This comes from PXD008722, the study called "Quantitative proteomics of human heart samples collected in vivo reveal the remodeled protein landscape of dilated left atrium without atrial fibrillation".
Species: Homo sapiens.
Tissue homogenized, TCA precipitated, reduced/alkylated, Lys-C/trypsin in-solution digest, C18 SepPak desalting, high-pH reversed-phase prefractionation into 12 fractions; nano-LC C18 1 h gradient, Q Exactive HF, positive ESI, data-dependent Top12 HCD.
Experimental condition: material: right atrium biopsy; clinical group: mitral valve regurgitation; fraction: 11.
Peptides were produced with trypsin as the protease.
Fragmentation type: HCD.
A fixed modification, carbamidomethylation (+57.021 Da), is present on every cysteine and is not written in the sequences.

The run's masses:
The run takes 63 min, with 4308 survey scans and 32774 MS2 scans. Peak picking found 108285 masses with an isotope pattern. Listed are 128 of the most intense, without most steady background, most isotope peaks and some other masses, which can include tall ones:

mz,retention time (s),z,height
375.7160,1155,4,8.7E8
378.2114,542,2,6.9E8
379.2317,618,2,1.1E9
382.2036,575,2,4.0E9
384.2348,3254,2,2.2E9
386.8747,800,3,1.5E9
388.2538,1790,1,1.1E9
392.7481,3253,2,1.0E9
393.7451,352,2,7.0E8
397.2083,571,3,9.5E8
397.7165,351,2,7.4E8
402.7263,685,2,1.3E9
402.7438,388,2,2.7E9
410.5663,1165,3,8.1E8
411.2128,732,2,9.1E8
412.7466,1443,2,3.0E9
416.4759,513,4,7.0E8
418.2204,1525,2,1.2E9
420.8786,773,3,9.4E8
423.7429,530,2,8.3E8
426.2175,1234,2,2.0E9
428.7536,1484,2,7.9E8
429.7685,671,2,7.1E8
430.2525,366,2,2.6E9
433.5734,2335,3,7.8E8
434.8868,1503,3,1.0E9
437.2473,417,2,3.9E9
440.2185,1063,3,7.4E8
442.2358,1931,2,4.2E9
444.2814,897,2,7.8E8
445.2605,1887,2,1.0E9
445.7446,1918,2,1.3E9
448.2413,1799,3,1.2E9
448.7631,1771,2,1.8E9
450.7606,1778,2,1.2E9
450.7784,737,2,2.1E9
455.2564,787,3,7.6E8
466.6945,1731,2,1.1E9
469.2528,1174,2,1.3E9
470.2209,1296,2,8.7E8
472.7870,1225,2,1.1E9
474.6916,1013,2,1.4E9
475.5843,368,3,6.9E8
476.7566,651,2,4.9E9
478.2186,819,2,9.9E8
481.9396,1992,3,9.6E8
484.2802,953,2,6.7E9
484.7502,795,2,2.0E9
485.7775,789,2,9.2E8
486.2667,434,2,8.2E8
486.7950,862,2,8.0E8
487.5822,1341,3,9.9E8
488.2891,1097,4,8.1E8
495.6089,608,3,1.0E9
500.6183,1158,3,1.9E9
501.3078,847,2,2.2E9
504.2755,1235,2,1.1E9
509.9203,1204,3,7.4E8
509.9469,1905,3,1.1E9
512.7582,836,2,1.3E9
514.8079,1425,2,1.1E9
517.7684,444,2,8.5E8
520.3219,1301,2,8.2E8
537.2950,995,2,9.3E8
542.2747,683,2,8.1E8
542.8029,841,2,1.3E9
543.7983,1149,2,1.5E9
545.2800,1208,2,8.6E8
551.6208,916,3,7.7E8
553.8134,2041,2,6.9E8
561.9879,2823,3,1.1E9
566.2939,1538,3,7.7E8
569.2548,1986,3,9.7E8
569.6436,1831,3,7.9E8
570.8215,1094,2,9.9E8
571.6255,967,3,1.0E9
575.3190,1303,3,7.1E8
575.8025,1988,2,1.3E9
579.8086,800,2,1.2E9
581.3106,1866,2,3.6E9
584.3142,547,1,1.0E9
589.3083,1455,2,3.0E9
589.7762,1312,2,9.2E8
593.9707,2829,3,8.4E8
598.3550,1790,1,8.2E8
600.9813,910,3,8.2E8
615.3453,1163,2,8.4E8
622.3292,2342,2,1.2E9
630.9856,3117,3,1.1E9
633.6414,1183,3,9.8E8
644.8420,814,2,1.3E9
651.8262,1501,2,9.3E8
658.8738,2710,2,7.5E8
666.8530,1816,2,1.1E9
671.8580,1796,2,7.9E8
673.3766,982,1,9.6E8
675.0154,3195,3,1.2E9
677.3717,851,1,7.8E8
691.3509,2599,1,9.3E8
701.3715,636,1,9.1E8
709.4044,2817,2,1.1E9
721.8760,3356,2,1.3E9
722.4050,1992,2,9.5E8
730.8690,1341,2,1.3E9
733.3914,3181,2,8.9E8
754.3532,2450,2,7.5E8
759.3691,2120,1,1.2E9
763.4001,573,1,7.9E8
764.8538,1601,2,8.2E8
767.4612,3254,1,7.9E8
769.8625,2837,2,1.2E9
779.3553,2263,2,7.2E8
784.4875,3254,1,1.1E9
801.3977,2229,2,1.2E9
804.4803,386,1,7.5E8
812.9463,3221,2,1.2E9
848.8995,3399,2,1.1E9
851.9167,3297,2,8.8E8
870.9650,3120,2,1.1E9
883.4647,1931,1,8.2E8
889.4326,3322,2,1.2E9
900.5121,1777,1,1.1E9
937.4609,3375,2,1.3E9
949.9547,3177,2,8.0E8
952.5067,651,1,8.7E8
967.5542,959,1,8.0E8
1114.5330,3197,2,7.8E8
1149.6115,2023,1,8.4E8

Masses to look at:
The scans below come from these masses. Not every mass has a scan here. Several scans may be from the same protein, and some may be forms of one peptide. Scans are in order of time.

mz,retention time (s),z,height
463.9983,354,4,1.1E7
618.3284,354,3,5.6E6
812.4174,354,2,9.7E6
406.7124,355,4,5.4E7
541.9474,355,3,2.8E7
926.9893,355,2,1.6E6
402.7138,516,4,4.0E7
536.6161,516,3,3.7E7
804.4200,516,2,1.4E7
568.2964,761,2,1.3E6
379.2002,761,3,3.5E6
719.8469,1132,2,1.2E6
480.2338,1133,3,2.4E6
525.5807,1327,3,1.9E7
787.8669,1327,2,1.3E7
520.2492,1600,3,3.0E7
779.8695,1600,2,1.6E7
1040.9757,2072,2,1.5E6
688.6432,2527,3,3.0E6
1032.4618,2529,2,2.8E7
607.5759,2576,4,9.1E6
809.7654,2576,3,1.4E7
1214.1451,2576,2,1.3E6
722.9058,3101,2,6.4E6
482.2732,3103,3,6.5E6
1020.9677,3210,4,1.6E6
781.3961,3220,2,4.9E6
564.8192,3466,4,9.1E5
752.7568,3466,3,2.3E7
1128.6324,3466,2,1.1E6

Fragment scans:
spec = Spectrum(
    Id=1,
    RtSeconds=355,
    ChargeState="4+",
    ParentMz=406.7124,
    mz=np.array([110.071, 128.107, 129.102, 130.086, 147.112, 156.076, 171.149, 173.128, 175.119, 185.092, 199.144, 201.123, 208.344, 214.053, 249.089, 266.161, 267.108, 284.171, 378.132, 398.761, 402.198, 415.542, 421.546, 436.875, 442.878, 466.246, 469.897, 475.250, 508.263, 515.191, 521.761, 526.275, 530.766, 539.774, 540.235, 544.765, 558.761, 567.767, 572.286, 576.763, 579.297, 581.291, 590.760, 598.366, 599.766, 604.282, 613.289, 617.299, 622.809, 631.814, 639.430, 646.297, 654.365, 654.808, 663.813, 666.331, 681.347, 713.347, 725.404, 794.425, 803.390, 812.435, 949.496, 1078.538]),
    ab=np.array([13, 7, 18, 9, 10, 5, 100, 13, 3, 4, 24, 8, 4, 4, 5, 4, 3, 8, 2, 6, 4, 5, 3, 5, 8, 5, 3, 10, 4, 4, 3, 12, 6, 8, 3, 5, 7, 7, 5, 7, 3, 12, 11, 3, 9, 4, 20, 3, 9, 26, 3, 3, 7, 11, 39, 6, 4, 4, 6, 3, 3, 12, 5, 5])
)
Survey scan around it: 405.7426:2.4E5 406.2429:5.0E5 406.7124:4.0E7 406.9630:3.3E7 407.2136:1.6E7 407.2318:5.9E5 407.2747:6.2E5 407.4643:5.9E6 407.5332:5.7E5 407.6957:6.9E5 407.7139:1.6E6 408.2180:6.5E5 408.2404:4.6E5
Suggested sequence: VVVTM(ox)EHSAKGNAHK, probability 0.99
Source protein: Succinyl-CoA:3-ketoacid coenzyme A transferase 1, mitochondrial (OXCT1, P55809)
What each peak is: 110.071 Imm-H | 129.102 y1-18 | 130.086 y1-17 | 147.112 y1 | 171.149 a2 | 173.128 int. VT-28 | 199.144 b2 | 201.123 int. VT | 249.089 int. TM(ox) | 266.161 y2-18 | 267.108 int. EH | 284.171 y2 | 378.132 int. TM(ox)E | 442.878 y12^3 | 466.246 y9-18^2 | 475.250 y9^2 | 515.191 int. TM(ox)EH | 526.275 y5 | 530.766 y10-18^2 | 539.774 y10^2 | 581.291 y11-64^2 | 604.282 y11-18^2 | 613.289 y11^2 | 631.814 y12-64^2 | 654.365 y6 | 654.808 y12-18^2 | 663.813 y12^2 | 681.347 y13-64^2 | 713.347 y13^2 | 725.404 y7 | 794.425 y8-18 | 812.435 y8 | 949.496 y9 | 1078.538 y10

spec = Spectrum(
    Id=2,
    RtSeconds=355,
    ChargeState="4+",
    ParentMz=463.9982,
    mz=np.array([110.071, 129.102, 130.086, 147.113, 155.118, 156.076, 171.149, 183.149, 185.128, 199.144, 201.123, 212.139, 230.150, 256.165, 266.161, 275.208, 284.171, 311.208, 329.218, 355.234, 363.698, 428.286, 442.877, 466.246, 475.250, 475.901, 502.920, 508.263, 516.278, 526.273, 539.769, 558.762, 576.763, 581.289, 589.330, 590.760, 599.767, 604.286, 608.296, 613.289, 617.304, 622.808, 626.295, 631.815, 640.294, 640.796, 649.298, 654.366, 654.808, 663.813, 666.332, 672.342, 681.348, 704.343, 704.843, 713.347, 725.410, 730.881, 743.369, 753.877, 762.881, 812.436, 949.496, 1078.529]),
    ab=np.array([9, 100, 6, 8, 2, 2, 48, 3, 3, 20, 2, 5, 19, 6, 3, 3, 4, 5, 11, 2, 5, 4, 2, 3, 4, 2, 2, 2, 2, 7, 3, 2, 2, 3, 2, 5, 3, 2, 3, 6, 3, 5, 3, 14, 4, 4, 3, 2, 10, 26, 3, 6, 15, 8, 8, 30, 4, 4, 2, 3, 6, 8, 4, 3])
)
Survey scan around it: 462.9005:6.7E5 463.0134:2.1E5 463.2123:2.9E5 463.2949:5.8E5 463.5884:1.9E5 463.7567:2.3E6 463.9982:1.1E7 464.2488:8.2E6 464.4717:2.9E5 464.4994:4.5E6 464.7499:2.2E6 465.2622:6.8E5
Against scan 1, this peptide measures about 229.14 Da heavier. Recurring here: that scan's y9, y9^2, y10, y10^2, y11^2, y12^2, y12^3 and y13^2. Moved by the same mass: that scan's b2 to 428.286 (b4 here).
Suggested sequence: TKVVVTM(ox)EHSAKGNAHK, probability 0.99
Source protein: Succinyl-CoA:3-ketoacid coenzyme A transferase 1, mitochondrial (OXCT1, P55809)
What each peak is: 110.071 Imm-H | 129.102 y1-18 | 130.086 y1-17 | 147.113 y1 | 171.149 int. VV-28 | 199.144 int. VV | 201.123 int. VT | 212.139 b2-18 | 230.150 b2 | 266.161 y2-18 | 284.171 y2 | 311.208 b3-18 | 329.218 b3 | 428.286 b4 | 442.877 y12^3 | 466.246 y9-18^2 | 475.250 y9^2 | 475.901 y13^3 | 526.273 y5 | 539.769 y10^2 | 581.289 y11-64^2 | 604.286 y11-18^2 | 613.289 y11^2 | 631.815 y12-64^2 | 654.366 y6 | 654.808 y12-18^2 | 663.813 y12^2 | 681.348 y13-64^2 | 704.343 y13-18^2 | 704.843 y13-18^2 isotope | 713.347 y13^2 | 725.410 y7 | 730.881 y14-64^2 | 753.877 y14-18^2 | 762.881 y14^2 | 812.436 y8 | 949.496 y9 | 1078.529 y10

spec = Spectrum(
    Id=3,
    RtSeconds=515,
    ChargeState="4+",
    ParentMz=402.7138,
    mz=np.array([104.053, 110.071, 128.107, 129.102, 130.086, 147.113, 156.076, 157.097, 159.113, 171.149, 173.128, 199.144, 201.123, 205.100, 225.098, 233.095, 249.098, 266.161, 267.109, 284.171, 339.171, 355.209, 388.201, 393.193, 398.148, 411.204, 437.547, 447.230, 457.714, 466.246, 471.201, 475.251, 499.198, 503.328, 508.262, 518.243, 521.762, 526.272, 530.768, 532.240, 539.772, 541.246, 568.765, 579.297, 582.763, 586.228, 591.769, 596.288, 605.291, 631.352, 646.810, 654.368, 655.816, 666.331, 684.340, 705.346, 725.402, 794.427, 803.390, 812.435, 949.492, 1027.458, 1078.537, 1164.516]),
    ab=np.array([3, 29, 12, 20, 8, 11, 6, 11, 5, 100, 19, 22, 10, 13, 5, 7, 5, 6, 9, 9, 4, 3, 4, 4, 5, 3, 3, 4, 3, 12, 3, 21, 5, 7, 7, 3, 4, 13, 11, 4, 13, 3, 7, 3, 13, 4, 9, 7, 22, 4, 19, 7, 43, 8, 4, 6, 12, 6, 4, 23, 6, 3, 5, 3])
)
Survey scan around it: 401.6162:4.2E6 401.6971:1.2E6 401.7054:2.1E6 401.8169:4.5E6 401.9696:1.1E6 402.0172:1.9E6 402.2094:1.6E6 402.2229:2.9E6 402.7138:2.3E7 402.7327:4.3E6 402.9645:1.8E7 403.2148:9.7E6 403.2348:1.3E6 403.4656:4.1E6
Relative to scan 1, the neutral mass is about 15.99 Da lighter. Recurring here: that scan's y5, y6, y7, y8, y9, y9^2, y10 and y10^2. Shifted by that mass, divided by the ion's charge: that scan's y11^2 to 605.291, y12^2 to 655.816, y12^3 to 437.547, y13^2 to 705.346.
Suggested sequence: VVVTMEHSAKGNAHK, probability 0.99
Source protein: Succinyl-CoA:3-ketoacid coenzyme A transferase 1, mitochondrial (OXCT1, P55809)
What each peak is: 104.053 Imm-M | 110.071 Imm-H | 129.102 y1-18 | 130.086 y1-17 | 147.113 y1 | 171.149 a2 | 173.128 int. VT-28 | 199.144 b2 | 201.123 int. VT | 205.100 int. TM-28 | 225.098 int. HS | 233.095 int. TM | 249.098 int. EH-18 | 266.161 y2-18 | 267.109 int. EH | 284.171 y2 | 355.209 y3 | 398.148 int. MEH | 437.547 y12^3 | 466.246 y9-18^2 | 475.251 y9^2 | 499.198 int. TMEH | 526.272 y5 | 530.768 y10-18^2 | 539.772 y10^2 | 596.288 y11-18^2 | 605.291 y11^2 | 646.810 y12-18^2 | 654.368 y6 | 655.816 y12^2 | 705.346 y13^2 | 725.402 y7 | 794.427 y8-18 | 812.435 y8 | 949.492 y9 | 1078.537 y10

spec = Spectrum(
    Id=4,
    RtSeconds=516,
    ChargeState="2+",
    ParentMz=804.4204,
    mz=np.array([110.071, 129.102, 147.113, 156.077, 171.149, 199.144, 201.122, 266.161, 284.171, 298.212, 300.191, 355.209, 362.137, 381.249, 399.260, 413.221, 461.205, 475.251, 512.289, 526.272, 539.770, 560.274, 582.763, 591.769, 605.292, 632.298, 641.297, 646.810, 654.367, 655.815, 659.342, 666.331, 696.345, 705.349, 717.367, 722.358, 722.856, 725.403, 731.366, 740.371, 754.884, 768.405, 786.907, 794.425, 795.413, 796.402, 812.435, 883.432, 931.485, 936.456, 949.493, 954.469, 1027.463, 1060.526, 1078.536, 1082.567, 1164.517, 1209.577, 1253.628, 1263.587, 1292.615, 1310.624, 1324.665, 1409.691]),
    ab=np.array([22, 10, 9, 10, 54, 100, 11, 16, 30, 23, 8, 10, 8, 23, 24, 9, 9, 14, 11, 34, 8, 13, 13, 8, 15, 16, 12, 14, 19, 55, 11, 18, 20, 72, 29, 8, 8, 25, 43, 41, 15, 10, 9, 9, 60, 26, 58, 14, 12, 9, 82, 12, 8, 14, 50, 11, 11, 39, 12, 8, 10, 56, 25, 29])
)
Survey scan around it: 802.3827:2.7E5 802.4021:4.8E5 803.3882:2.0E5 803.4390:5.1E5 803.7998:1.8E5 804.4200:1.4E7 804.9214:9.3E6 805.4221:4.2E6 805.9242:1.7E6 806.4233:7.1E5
The same neutral mass as scan 3, at another charge and at about the same time. Recurring here: scan 3's y8, y9, y9^2, y10, y10^2, y11^2, y12^2 and y13^2.
Suggested sequence: VVVTMEHSAKGNAHK, probability 0.99
Source protein: Succinyl-CoA:3-ketoacid coenzyme A transferase 1, mitochondrial (OXCT1, P55809)
What each peak is: 110.071 Imm-H | 129.102 y1-18 | 147.113 y1 | 171.149 a2 | 199.144 b2 | 201.122 int. VT | 266.161 y2-18 | 284.171 y2 | 298.212 b3 | 300.191 int. VVT | 355.209 y3 | 362.137 int. TME | 381.249 b4-18 | 399.260 b4 | 461.205 int. VTME | 475.251 y9^2 | 512.289 b5-18 | 526.272 y5 | 539.770 y10^2 | 605.292 y11^2 | 646.810 y12-18^2 | 654.367 y6 | 655.815 y12^2 | 659.342 b6 | 696.345 y13-18^2 | 705.349 y13^2 | 722.358 b14-18^2 | 722.856 b14-17^2 | 725.403 y7 | 731.366 b14^2 | 754.884 y14^2 | 768.405 a7 | 794.425 y8-18 | 795.413 prec-18^2 | 796.402 b7 | 812.435 y8 | 883.432 b8 | 931.485 y9-18 | 936.456 b9-18 | 949.493 y9 | 954.469 b9 | 1060.526 y10-18 | 1078.536 y10 | 1082.567 b10 | 1209.577 y11 | 1253.628 b12 | 1292.615 y12-18 | 1310.624 y12 | 1324.665 b13 | 1409.691 y13

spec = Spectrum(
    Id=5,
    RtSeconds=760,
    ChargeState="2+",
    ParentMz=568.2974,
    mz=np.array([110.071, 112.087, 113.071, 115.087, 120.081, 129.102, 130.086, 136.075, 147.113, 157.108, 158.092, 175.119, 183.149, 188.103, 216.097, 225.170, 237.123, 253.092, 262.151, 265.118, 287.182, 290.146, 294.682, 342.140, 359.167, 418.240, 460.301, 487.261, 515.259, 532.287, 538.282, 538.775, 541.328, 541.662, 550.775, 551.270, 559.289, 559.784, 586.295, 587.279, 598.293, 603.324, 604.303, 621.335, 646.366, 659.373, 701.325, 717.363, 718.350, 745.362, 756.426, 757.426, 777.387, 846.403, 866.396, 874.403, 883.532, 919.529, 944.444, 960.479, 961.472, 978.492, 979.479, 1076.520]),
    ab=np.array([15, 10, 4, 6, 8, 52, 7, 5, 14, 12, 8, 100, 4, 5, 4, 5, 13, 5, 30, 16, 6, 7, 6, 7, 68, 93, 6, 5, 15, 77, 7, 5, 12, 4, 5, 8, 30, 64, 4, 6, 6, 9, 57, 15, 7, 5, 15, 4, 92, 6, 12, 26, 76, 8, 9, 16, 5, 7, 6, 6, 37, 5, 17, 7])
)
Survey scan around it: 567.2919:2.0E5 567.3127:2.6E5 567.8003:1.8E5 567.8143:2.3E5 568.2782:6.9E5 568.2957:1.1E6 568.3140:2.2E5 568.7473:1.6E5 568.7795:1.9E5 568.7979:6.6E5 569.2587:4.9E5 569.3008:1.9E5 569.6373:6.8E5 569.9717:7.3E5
Suggested sequence: RLFDAN(deam)KDR, probability 0.99
Source protein: Glucose-6-phosphate isomerase (GPI, P06744)
What each peak is: 112.087 Imm-R-17 | 120.081 Imm-F | 157.108 y1-18 | 158.092 y1-17 | 175.119 y1 | 290.146 y2 | 418.240 y3 | 515.259 b4-17 | 532.287 b4 | 559.289 prec-18^2 | 559.784 prec-17^2 | 586.295 b5-17 | 587.279 y5-17 | 603.324 b5 | 604.303 y5 | 701.325 b6-17 | 718.350 b6 | 866.396 y7 | 944.444 b8-17 | 961.472 b8 | 979.479 y8

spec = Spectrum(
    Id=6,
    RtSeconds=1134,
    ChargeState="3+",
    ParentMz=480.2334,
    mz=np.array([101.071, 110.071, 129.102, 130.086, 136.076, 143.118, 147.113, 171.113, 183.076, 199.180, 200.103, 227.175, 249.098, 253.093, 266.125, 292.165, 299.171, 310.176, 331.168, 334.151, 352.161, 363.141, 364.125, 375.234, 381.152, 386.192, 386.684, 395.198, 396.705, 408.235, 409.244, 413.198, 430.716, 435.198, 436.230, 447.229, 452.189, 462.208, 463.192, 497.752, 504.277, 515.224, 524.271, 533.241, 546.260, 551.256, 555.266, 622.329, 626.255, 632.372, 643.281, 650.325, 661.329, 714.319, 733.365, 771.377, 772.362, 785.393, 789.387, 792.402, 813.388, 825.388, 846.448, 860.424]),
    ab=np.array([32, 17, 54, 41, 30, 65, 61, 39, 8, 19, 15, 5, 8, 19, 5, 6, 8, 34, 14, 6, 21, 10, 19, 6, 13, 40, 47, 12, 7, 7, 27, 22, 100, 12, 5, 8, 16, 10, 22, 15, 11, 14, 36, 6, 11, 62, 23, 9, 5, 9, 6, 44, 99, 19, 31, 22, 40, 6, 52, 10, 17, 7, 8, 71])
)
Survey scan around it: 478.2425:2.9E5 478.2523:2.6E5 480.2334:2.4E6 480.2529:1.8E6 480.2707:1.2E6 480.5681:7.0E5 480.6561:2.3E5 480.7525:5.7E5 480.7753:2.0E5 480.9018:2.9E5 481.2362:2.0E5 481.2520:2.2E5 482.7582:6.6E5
Suggested sequence: ESLDTTCKEISR, probability 0.90
Source protein: GTPase IMAP family member 7 (GIMAP7, Q8NHV1)
What each peak is: 375.234 y3 | 396.705 y6^2 | 447.229 y7^2 | 497.752 y8^2 | 504.277 y4 | 546.260 y9-18^2 | 555.266 y9^2 | 632.372 y5 | 792.402 y6

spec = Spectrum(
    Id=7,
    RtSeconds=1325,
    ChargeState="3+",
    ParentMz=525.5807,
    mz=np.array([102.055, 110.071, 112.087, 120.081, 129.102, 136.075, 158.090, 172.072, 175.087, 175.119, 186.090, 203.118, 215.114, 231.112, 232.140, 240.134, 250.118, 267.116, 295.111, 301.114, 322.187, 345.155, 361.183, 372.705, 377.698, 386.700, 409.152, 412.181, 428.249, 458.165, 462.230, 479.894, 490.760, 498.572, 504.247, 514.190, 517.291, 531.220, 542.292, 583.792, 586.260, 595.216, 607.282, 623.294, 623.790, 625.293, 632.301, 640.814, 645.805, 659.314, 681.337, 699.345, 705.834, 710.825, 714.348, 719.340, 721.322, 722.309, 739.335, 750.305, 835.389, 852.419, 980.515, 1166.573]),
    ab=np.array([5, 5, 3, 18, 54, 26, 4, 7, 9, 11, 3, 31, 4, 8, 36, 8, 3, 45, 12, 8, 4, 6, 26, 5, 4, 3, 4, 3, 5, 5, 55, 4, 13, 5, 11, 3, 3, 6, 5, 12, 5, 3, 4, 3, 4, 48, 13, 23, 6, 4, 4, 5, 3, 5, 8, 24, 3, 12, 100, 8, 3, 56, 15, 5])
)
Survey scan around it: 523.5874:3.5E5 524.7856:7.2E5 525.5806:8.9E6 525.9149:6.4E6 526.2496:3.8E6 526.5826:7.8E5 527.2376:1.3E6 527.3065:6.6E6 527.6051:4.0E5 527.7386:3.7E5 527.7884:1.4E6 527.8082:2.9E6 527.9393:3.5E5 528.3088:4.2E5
Suggested sequence: M(ox)FNGEKINYTEGR, probability 0.99
Source protein: Glucose-6-phosphate isomerase (GPI, P06744)
What each peak is: 102.055 Imm-E | 112.087 Imm-R-17 | 120.081 Imm-F | 136.075 Imm-Y | 158.090 y1-17 | 172.072 int. NG | 175.119 y1 | 215.114 y2-17 | 231.112 b2-64 | 232.140 y2 | 267.116 a2 | 295.111 b2 | 301.114 int. NGE | 345.155 b3-64 | 361.183 y3 | 409.152 b3 | 428.249 int. GEKI | 462.230 y4 | 490.760 y8^2 | 504.247 prec-64^3 | 531.220 b5-64 | 583.792 y10^2 | 595.216 b5 | 607.282 y5-18 | 625.293 y5 | 632.301 y11-17^2 | 640.814 y11^2 | 659.314 b6-64 | 705.834 y12-17^2 | 714.348 y12^2 | 721.322 y6-18 | 722.309 y6-17 | 739.335 y6 | 835.389 y7-17 | 852.419 y7 | 980.515 y8 | 1166.573 y10

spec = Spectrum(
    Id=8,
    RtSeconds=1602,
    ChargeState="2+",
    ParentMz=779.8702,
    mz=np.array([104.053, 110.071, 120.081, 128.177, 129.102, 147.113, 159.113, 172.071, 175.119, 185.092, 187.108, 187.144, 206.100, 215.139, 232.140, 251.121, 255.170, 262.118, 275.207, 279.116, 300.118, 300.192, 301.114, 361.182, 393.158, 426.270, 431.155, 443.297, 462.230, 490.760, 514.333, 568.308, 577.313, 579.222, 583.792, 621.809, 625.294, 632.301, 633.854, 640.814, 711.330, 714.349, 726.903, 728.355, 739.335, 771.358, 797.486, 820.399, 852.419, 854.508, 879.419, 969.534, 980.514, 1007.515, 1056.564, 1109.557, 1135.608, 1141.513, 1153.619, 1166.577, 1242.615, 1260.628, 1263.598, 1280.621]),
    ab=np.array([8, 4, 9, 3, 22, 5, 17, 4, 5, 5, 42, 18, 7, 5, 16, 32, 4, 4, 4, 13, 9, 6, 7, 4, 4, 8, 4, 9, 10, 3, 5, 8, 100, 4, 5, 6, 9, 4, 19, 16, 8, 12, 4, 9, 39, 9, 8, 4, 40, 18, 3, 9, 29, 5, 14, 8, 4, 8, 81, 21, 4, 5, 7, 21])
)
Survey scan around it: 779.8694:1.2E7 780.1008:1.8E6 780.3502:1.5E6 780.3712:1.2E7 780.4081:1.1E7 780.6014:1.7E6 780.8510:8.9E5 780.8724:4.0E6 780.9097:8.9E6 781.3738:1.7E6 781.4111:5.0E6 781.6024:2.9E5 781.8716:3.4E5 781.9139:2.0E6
Relative to scan 7, this peptide measures about 15.99 Da lighter. Recurring here: that scan's y6, y7, y8, y8^2, y10, y10^2, y11^2 and y12^2. Moved by the same mass: scan 7's b2 to 279.116, b3 to 393.158, b5 to 579.222.
Suggested sequence: MFNGEKINYTEGR, probability 0.99
Source protein: Glucose-6-phosphate isomerase (GPI, P06744)
What each peak is: 104.053 Imm-M | 120.081 Imm-F | 175.119 y1 | 232.140 y2 | 251.121 a2 | 279.116 b2 | 301.114 int. NGE | 361.182 y3 | 393.158 b3 | 462.230 y4 | 490.760 y8^2 | 579.222 b5 | 583.792 y10^2 | 625.294 y5 | 632.301 y11-17^2 | 640.814 y11^2 | 714.349 y12^2 | 739.335 y6 | 771.358 prec-17^2 | 820.399 b7 | 852.419 y7 | 980.514 y8 | 1109.557 y9 | 1166.577 y10 | 1263.598 y11-17 | 1280.621 y11

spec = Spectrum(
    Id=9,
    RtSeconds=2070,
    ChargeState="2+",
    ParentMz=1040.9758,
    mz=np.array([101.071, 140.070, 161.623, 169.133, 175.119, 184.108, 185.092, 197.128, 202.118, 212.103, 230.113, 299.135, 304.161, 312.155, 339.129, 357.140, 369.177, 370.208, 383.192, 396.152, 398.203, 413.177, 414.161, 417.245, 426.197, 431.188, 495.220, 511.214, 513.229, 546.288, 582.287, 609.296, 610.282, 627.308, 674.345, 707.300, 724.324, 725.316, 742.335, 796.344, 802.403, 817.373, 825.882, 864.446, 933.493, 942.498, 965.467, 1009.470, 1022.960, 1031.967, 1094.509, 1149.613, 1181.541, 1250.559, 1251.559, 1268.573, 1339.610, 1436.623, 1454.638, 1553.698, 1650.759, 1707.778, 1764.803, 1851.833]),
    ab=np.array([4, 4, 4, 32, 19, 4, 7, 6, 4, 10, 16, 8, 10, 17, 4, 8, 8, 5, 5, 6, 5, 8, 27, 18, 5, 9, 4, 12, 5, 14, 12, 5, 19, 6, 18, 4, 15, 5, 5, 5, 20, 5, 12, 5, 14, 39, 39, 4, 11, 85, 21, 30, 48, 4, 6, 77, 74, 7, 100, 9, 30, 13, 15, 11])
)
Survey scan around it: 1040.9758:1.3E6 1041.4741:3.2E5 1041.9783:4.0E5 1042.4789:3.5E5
Suggested sequence: QTSGGPVDASSEYQQELER, probability 0.99
Source protein: ATP synthase peripheral stalk subunit F6, mitochondrial (ATP5PF, P18859)
What each peak is: 101.071 a1 | 169.133 int. PV-28 | 175.119 y1 | 197.128 int. PV | 202.118 a2 | 212.103 b2-18 | 230.113 b2 | 299.135 b3-18 | 304.161 y2 | 312.155 int. PVD | 357.140 b4-17 | 369.177 int. GPVD | 383.192 int. PVDA | 413.177 b5-18 | 414.161 b5-17 | 417.245 y3 | 431.188 b5 | 511.214 b6-17 | 546.288 y4 | 609.296 b7-18 | 610.282 b7-17 | 627.308 b7 | 674.345 y5 | 724.324 b8-18 | 742.335 b8 | 796.344 b9-17 | 802.403 y6 | 817.373 y14-17^2 | 825.882 y14^2 | 965.467 y7 | 1031.967 prec-18^2 | 1094.509 y8 | 1181.541 y9 | 1250.559 y10-18 | 1251.559 y10-18 isotope | 1268.573 y10 | 1339.610 y11 | 1436.623 y12-18 | 1454.638 y12 | 1553.698 y13 | 1650.759 y14 | 1707.778 y15 | 1764.803 y16 | 1851.833 y17

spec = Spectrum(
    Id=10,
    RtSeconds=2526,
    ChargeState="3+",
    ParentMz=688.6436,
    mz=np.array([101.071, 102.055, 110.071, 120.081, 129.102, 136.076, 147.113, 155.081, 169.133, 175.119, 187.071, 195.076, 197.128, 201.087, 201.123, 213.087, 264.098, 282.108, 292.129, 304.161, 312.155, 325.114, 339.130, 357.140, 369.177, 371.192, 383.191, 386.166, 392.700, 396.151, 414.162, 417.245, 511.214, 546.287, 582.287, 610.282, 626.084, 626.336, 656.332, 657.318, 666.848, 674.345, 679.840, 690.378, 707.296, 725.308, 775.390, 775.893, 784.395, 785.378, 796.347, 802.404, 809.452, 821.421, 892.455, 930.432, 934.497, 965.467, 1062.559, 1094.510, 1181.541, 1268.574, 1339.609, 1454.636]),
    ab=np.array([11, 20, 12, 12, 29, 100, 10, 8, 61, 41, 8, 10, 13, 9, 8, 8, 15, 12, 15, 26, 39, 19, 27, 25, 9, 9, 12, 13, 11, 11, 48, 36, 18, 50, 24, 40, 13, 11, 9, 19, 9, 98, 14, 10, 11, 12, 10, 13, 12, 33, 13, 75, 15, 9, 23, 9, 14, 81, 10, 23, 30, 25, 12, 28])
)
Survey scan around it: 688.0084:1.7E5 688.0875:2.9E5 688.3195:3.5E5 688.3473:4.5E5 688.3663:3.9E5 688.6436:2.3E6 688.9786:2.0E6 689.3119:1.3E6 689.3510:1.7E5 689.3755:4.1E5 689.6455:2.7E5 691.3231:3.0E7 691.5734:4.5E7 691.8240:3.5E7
Against scan 9, this peptide measures about 17.03 Da lighter. The peaks in common include that scan's y5, y6, y7, y8, y9, y10, y11 and y12. Moved by the same mass: that scan's b2 to 213.087, b5 to 414.162, b7 to 610.282, b8 to 725.308.
Suggested sequence: (pyro)-QTSGGPVDASSEYQQELER, probability 0.99
Source protein: ATP synthase peripheral stalk subunit F6, mitochondrial (ATP5PF, P18859)
What each peak is: 101.071 Imm-Q | 102.055 Imm-E | 136.076 Imm-Y | 155.081 int. GP | 169.133 int. PV-28 | 175.119 y1 | 187.071 int. DA | 195.076 b2-18 | 197.128 int. PV | 213.087 b2 | 282.108 b3-18 | 292.129 int. YQ | 304.161 y2 | 312.155 int. PVD | 339.130 b4-18 | 357.140 b4 | 369.177 int. GPVD | 371.192 int. QEL | 383.191 int. PVDA | 386.166 a5 | 392.700 y6-18^2 | 396.151 b5-18 | 414.162 b5 | 417.245 y3 | 511.214 b6 | 546.287 y4 | 582.287 a7 | 610.282 b7 | 656.332 y5-18 | 657.318 y5-17 | 674.345 y5 | 707.296 b8-18 | 725.308 b8 | 784.395 y6-18 | 785.378 y6-17 | 796.347 b9 | 802.404 y6 | 965.467 y7 | 1094.510 y8 | 1181.541 y9 | 1268.574 y10 | 1339.609 y11 | 1454.636 y12

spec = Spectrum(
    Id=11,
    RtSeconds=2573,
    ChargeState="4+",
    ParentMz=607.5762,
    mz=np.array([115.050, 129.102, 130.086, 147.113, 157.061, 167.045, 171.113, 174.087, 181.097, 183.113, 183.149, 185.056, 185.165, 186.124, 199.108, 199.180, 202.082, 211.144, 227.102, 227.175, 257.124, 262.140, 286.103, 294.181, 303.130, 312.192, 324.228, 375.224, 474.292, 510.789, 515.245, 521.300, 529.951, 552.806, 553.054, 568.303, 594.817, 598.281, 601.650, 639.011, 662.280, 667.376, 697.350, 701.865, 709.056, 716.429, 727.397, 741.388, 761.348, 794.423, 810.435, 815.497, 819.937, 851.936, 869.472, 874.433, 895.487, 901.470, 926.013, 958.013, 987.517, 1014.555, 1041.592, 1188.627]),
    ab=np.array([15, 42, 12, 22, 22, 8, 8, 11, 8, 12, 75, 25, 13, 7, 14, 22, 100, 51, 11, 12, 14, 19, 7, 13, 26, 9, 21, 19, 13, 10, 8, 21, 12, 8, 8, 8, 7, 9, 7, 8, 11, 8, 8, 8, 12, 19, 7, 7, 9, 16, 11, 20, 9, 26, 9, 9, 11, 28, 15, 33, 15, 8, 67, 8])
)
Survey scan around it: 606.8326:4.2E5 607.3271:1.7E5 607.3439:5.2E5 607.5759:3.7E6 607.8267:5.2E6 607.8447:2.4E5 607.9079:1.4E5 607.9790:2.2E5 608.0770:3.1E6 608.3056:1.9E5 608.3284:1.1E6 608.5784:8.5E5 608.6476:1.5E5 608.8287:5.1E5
Suggested sequence: SNTPILVDGKDVM(ox)PEVNKVLDK, probability 0.99
Source protein: Glucose-6-phosphate isomerase (GPI, P06744)
What each peak is: 129.102 y1-18 | 130.086 y1-17 | 147.113 y1 | 171.113 int. TP-28 | 174.087 a2 | 181.097 int. TP-18 | 183.149 int. PI-28 | 185.056 b2-17 | 186.124 int. GK | 199.108 int. TP | 199.180 int. IL-28 | 202.082 b2 | 211.144 int. PI | 227.102 int. PE | 227.175 int. IL | 262.140 y2 | 286.103 b3-17 | 294.181 int. TPI-18 | 303.130 b3 | 312.192 int. TPI | 324.228 int. PIL | 375.224 y3 | 474.292 y4 | 521.300 y9^2 | 529.951 y14^3 | 594.817 y10^2 | 639.011 y17^3 | 667.376 int. PEVNKV | 701.865 y12^2 | 709.056 y19^3 | 716.429 y6 | 794.423 y14^2 | 815.497 y7 | 819.937 y15-64^2 | 851.936 y15^2 | 869.472 y16-64^2 | 901.470 y16^2 | 926.013 y17-64^2 | 958.013 y17^2 | 1014.555 y18^2 | 1041.592 y9 | 1188.627 y10

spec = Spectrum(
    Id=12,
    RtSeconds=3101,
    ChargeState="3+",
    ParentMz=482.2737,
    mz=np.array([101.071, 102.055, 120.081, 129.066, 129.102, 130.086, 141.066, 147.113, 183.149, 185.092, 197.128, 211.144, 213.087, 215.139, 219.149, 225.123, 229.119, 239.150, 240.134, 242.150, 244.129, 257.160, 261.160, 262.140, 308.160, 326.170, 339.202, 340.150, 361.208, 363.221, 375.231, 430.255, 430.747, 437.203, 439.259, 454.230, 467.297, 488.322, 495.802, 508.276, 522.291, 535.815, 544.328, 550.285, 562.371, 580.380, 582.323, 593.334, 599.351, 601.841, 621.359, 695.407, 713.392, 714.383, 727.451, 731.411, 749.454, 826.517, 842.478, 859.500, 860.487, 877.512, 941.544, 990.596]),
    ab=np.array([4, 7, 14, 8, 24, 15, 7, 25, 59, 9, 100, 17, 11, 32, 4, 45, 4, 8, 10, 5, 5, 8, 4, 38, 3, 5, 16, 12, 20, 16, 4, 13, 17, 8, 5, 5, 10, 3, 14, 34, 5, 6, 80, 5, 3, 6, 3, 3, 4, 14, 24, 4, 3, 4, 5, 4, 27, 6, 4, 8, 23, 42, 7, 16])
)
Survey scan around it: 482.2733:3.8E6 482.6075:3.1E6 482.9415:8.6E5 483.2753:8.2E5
Suggested sequence: ELDPIQKLFVDK, probability 0.99
Source protein: ATP synthase peripheral stalk subunit F6, mitochondrial (ATP5PF, P18859)
What each peak is: 101.071 Imm-Q | 102.055 a1 | 120.081 Imm-F | 129.102 y1-18 | 130.086 y1-17 | 147.113 y1 | 183.149 int. PI-28 | 185.092 int. DP-28 | 211.144 int. PI | 213.087 int. DP | 215.139 a2 | 225.123 b2-18 | 229.119 int. LD | 242.150 int. IQ | 244.129 y2-18 | 257.160 int. QK | 261.160 int. LF | 262.140 y2 | 326.170 int. LDP | 339.202 int. PIQ | 340.150 b3-18 | 361.208 y3 | 363.221 y9^3 | 375.231 y6^2 | 430.255 y7-18^2 | 430.747 y7-17^2 | 437.203 b4-18 | 439.259 y7^2 | 454.230 int. DPIQ | 467.297 int. PIQK | 488.322 int. KLFV | 495.802 y8^2 | 508.276 y4 | 535.815 y9-17^2 | 544.328 y9^2 | 550.285 b5-18 | 580.380 int. PIQKL | 593.334 y10-17^2 | 601.841 y10^2 | 621.359 y5 | 727.451 int. PIQKLF | 749.454 y6 | 859.500 y7-18 | 860.487 y7-17 | 877.512 y7 | 990.596 y8

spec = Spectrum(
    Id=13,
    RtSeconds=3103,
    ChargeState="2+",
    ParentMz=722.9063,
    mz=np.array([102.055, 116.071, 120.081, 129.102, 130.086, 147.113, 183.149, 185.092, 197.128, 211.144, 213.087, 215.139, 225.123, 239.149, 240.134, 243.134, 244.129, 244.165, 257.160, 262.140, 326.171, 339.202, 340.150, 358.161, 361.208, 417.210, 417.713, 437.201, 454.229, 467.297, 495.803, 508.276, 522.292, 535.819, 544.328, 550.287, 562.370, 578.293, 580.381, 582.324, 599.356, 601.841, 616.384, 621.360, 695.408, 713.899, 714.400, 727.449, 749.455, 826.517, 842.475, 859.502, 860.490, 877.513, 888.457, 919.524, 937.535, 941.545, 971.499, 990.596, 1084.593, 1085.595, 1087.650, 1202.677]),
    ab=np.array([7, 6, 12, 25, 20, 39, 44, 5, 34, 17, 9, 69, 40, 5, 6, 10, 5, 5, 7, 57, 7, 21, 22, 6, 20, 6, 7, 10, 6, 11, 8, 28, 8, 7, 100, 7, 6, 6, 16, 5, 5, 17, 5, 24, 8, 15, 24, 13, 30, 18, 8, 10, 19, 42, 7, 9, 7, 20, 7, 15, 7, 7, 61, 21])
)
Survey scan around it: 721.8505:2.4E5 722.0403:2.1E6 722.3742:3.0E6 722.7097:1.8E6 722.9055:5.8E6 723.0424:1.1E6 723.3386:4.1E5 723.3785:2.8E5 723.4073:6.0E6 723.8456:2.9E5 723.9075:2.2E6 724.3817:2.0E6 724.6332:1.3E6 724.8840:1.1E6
The same neutral mass as scan 12, in a different charge state and at about the same time. Recurring here: that scan's y4, y5, y6, y7, y8, y8^2, y9^2 and y10^2.
Suggested sequence: ELDPIQKLFVDK, probability 0.99
Source protein: ATP synthase peripheral stalk subunit F6, mitochondrial (ATP5PF, P18859)
What each peak is: 102.055 a1 | 120.081 Imm-F | 129.102 y1-18 | 130.086 y1-17 | 147.113 y1 | 183.149 int. PI-28 | 185.092 int. DP-28 | 211.144 int. PI | 213.087 int. DP | 215.139 a2 | 225.123 b2-18 | 243.134 b2 | 244.129 y2-18 | 257.160 int. QK | 262.140 y2 | 326.171 int. LDP | 339.202 int. PIQ | 340.150 b3-18 | 358.161 b3 | 361.208 y3 | 437.201 b4-18 | 454.229 int. DPIQ | 467.297 int. PIQK | 495.803 y8^2 | 508.276 y4 | 535.819 y9-17^2 | 544.328 y9^2 | 550.287 b5-18 | 580.381 int. PIQKL | 601.841 y10^2 | 621.360 y5 | 713.899 prec-18^2 | 714.400 prec-18^2 isotope | 727.449 int. PIQKLF | 749.455 y6 | 859.502 y7-18 | 860.490 y7-17 | 877.513 y7 | 919.524 b8-18 | 937.535 b8 | 990.596 y8 | 1084.593 b9 | 1085.595 b9 isotope | 1087.650 y9 | 1202.677 y10

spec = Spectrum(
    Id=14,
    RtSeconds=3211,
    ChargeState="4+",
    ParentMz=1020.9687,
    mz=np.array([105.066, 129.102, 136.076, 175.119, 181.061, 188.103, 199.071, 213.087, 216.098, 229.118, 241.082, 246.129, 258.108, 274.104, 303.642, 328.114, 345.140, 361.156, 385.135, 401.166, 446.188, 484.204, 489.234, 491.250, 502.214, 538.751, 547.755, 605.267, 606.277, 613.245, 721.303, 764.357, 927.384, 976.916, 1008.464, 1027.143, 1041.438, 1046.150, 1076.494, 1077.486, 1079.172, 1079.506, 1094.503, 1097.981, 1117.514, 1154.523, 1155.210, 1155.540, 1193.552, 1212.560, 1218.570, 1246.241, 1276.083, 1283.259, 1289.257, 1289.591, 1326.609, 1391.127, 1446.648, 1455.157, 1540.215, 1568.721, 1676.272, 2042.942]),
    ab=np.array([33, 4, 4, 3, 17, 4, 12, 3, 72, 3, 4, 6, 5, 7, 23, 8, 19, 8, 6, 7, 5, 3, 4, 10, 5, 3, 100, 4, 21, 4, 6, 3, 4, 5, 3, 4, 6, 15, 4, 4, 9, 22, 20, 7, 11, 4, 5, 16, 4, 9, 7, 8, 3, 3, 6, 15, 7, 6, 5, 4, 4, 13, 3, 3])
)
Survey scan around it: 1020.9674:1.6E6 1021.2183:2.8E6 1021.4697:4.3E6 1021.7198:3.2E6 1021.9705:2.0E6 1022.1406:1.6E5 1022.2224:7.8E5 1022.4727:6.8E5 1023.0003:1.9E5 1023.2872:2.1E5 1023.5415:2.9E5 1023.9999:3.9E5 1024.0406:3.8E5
Suggested sequence: SQETGDLDVGGLQETDKIIEVEEEQEDPYLN(deam)DRCR, probability 0.99
Source protein: Fibulin-1 (FBLN1, P23142)
What each peak is: 136.076 Imm-Y | 175.119 y1 | 188.103 a2 | 199.071 b2-17 | 213.087 int. DP | 216.098 b2 | 229.118 int. DL | 246.129 y3^2 | 258.108 int. QE | 274.104 int. TGD | 303.642 y4^2 | 328.114 b3-17 | 345.140 b3 | 361.156 y5^2 | 401.166 int. GDLD | 446.188 b4 | 489.234 int. DPYL | 491.250 y3 | 538.751 y8-18^2 | 547.755 y8^2 | 605.267 y9^2 | 606.277 y4 | 721.303 y5 | 927.384 y14^2 | 976.916 y15^2 | 1027.143 y25^3 | 1041.438 y16^2 | 1046.150 y26^3 | 1076.494 y8-18 | 1077.486 y8-17 | 1079.172 y27^3 | 1079.506 y27^3 isotope | 1094.503 y8 | 1097.981 y17^2 | 1117.514 y28^3 | 1154.523 y18^2 | 1155.210 y29^3 | 1155.540 y29^3 isotope | 1193.552 y30^3 | 1212.560 y31^3 | 1218.570 y19^2 | 1246.241 y32^3 | 1276.083 y20^2 | 1289.257 y33^3 | 1289.591 y33^3 isotope | 1326.609 y21^2 | 1391.127 y22^2 | 1446.648 y23-17^2 | 1455.157 y23^2 | 1540.215 y25^2 | 1568.721 y26^2

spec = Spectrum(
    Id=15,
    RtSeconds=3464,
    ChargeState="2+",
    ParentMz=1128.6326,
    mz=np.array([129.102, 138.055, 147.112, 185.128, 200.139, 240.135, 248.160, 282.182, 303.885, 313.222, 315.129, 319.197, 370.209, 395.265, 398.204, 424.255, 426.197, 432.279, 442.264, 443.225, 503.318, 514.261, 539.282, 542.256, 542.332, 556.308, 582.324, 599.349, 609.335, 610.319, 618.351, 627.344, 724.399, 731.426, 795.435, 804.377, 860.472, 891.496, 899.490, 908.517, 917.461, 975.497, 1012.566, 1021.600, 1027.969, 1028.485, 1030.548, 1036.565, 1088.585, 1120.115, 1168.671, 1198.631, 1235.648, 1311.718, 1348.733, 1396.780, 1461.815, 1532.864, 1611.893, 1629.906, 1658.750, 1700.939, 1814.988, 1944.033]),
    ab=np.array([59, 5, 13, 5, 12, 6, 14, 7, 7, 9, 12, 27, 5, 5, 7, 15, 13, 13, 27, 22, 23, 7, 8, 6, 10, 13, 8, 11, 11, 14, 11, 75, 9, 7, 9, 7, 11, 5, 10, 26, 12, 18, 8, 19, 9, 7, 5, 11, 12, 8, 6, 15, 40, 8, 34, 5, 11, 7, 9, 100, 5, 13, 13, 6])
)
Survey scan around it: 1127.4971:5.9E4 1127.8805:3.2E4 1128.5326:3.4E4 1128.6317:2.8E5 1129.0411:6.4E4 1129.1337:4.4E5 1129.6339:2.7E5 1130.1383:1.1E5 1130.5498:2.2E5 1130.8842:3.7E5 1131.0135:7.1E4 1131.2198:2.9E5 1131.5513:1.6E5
Suggested sequence: LAKENAPAIIFIDEIDAIATK, probability 0.99
Source protein: 26S proteasome regulatory subunit 6B (PSMC4, P43686)
What each peak is: 129.102 y1-18 | 147.112 y1 | 185.128 b2 | 200.139 int. AK | 240.135 int. APA | 248.160 y2 | 282.182 int. PAI | 313.222 b3 | 315.129 int. ENA | 319.197 y3 | 395.265 int. PAII | 424.255 b4-18 | 432.279 y4 | 442.264 b4 | 443.225 int. AKEN | 503.318 y5 | 539.282 b5-17 | 542.332 int. PAIIF | 556.308 b5 | 599.349 a6 | 609.335 b6-18 | 610.319 b6-17 | 627.344 b6 | 724.399 b7 | 731.426 y7 | 795.435 b8 | 860.472 y8 | 891.496 b9-17 | 899.490 y17-17^2 | 908.517 b9 | 975.497 y9 | 1021.600 b10 | 1036.565 y19^2 | 1088.585 y10 | 1120.115 prec-17^2 | 1168.671 b11 | 1235.648 y11 | 1348.733 y12 | 1396.780 b13 | 1461.815 y13 | 1532.864 y14 | 1611.893 y15-18 | 1629.906 y15 | 1700.939 y16 | 1814.988 y17 | 1944.033 y18

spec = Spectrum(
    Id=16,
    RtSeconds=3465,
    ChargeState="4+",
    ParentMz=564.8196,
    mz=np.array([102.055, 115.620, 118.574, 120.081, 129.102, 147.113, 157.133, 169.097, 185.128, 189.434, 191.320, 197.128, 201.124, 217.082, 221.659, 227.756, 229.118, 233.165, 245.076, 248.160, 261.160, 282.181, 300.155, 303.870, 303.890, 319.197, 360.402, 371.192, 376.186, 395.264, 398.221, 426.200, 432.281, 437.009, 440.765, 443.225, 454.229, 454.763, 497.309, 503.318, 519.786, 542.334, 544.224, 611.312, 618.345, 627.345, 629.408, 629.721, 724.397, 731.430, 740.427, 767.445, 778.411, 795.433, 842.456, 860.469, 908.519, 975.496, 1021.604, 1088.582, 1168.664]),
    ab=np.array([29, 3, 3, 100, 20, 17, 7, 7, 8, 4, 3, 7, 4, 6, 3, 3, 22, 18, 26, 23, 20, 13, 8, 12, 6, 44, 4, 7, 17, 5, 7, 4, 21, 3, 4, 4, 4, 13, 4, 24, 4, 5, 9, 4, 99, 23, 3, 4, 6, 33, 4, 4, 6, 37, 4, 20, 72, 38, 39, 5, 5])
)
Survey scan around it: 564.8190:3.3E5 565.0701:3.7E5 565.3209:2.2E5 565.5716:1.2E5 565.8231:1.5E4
The same neutral mass as scan 15, at another charge and at about the same time. The peaks in common include scan 15's y2, y3, y4, y5, y7, y8, y9 and y10.
Suggested sequence: LAKENAPAIIFIDEIDAIATK, probability 0.99
Source protein: 26S proteasome regulatory subunit 6B (PSMC4, P43686)
What each peak is: 102.055 Imm-E | 120.081 Imm-F | 129.102 y1-18 | 147.113 y1 | 157.133 a2 | 169.097 int. AP | 185.128 b2 | 201.124 int. ID-28 | 217.082 int. DE-28 | 229.118 int. ID | 233.165 int. IF-28 | 245.076 int. DE | 248.160 y2 | 261.160 int. IF | 282.181 int. PAI | 300.155 int. IDA | 319.197 y3 | 371.192 int. DAIA | 376.186 int. FID | 395.264 int. PAII | 398.221 b8^2 | 432.281 y4 | 443.225 int. AKEN | 454.763 b9^2 | 503.318 y5 | 542.334 int. PAIIF | 618.345 y6 | 627.345 b6 | 724.397 b7 | 731.430 y7 | 778.411 b8-17 | 795.433 b8 | 842.456 y8-18 | 860.469 y8 | 908.519 b9 | 975.496 y9 | 1021.604 b10 | 1088.582 y10 | 1168.664 b11

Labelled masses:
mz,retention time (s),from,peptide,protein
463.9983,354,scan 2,TKVVVTM(ox)EHSAKGNAHK,OXCT1
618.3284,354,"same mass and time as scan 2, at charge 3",TKVVVTM(ox)EHSAKGNAHK,OXCT1
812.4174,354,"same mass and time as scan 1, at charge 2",VVVTM(ox)EHSAKGNAHK,OXCT1
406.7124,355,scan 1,VVVTM(ox)EHSAKGNAHK,OXCT1
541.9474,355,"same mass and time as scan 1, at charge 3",VVVTM(ox)EHSAKGNAHK,OXCT1
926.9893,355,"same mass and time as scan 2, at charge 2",TKVVVTM(ox)EHSAKGNAHK,OXCT1
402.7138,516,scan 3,VVVTMEHSAKGNAHK,OXCT1
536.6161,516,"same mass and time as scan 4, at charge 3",VVVTMEHSAKGNAHK,OXCT1
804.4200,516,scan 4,VVVTMEHSAKGNAHK,OXCT1
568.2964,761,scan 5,RLFDAN(deam)KDR,GPI
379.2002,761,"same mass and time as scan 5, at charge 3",RLFDAN(deam)KDR,GPI
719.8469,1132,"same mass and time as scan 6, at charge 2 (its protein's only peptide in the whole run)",ESLDTTCKEISR,GIMAP7 (rests on one peptide)
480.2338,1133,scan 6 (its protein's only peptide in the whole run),ESLDTTCKEISR,GIMAP7 (rests on one peptide)
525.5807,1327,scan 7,M(ox)FNGEKINYTEGR,GPI
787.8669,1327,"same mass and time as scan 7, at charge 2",M(ox)FNGEKINYTEGR,GPI
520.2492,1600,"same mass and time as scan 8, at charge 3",MFNGEKINYTEGR,GPI
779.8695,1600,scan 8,MFNGEKINYTEGR,GPI
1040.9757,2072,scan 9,QTSGGPVDASSEYQQELER,ATP5PF
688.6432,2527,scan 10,(pyro)-QTSGGPVDASSEYQQELER,ATP5PF
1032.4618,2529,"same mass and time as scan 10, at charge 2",(pyro)-QTSGGPVDASSEYQQELER,ATP5PF
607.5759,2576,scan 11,SNTPILVDGKDVM(ox)PEVNKVLDK,GPI
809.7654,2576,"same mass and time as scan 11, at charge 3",SNTPILVDGKDVM(ox)PEVNKVLDK,GPI
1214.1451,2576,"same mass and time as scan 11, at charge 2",SNTPILVDGKDVM(ox)PEVNKVLDK,GPI
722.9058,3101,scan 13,ELDPIQKLFVDK,ATP5PF
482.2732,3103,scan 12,ELDPIQKLFVDK,ATP5PF
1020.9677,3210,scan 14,SQETGDLDVGGLQETDKIIEVEEEQEDPYLN(deam)DRCR,FBLN1
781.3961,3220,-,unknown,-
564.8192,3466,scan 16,LAKENAPAIIFIDEIDAIATK,PSMC4
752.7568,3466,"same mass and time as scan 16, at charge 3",LAKENAPAIIFIDEIDAIATK,PSMC4
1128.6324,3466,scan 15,LAKENAPAIIFIDEIDAIATK,PSMC4

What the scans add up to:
- Scans 1, 2, 3 and 4: 2 peptides of Succinyl-CoA:3-ketoacid coenzyme A transferase 1, mitochondrial (OXCT1, P55809). These scans cover residues 435-451 of its 520 residues.
- Scans 5, 7, 8 and 11: 3 peptides of Glucose-6-phosphate isomerase (GPI, P06744). These scans cover residues 28-36, 84-96 and 107-128 of its 558 residues.
- Scans 9, 10, 12 and 13: 2 peptides of ATP synthase peripheral stalk subunit F6, mitochondrial (ATP5PF, P18859). These scans cover residues 35-46 and 55-73 of its 108 residues.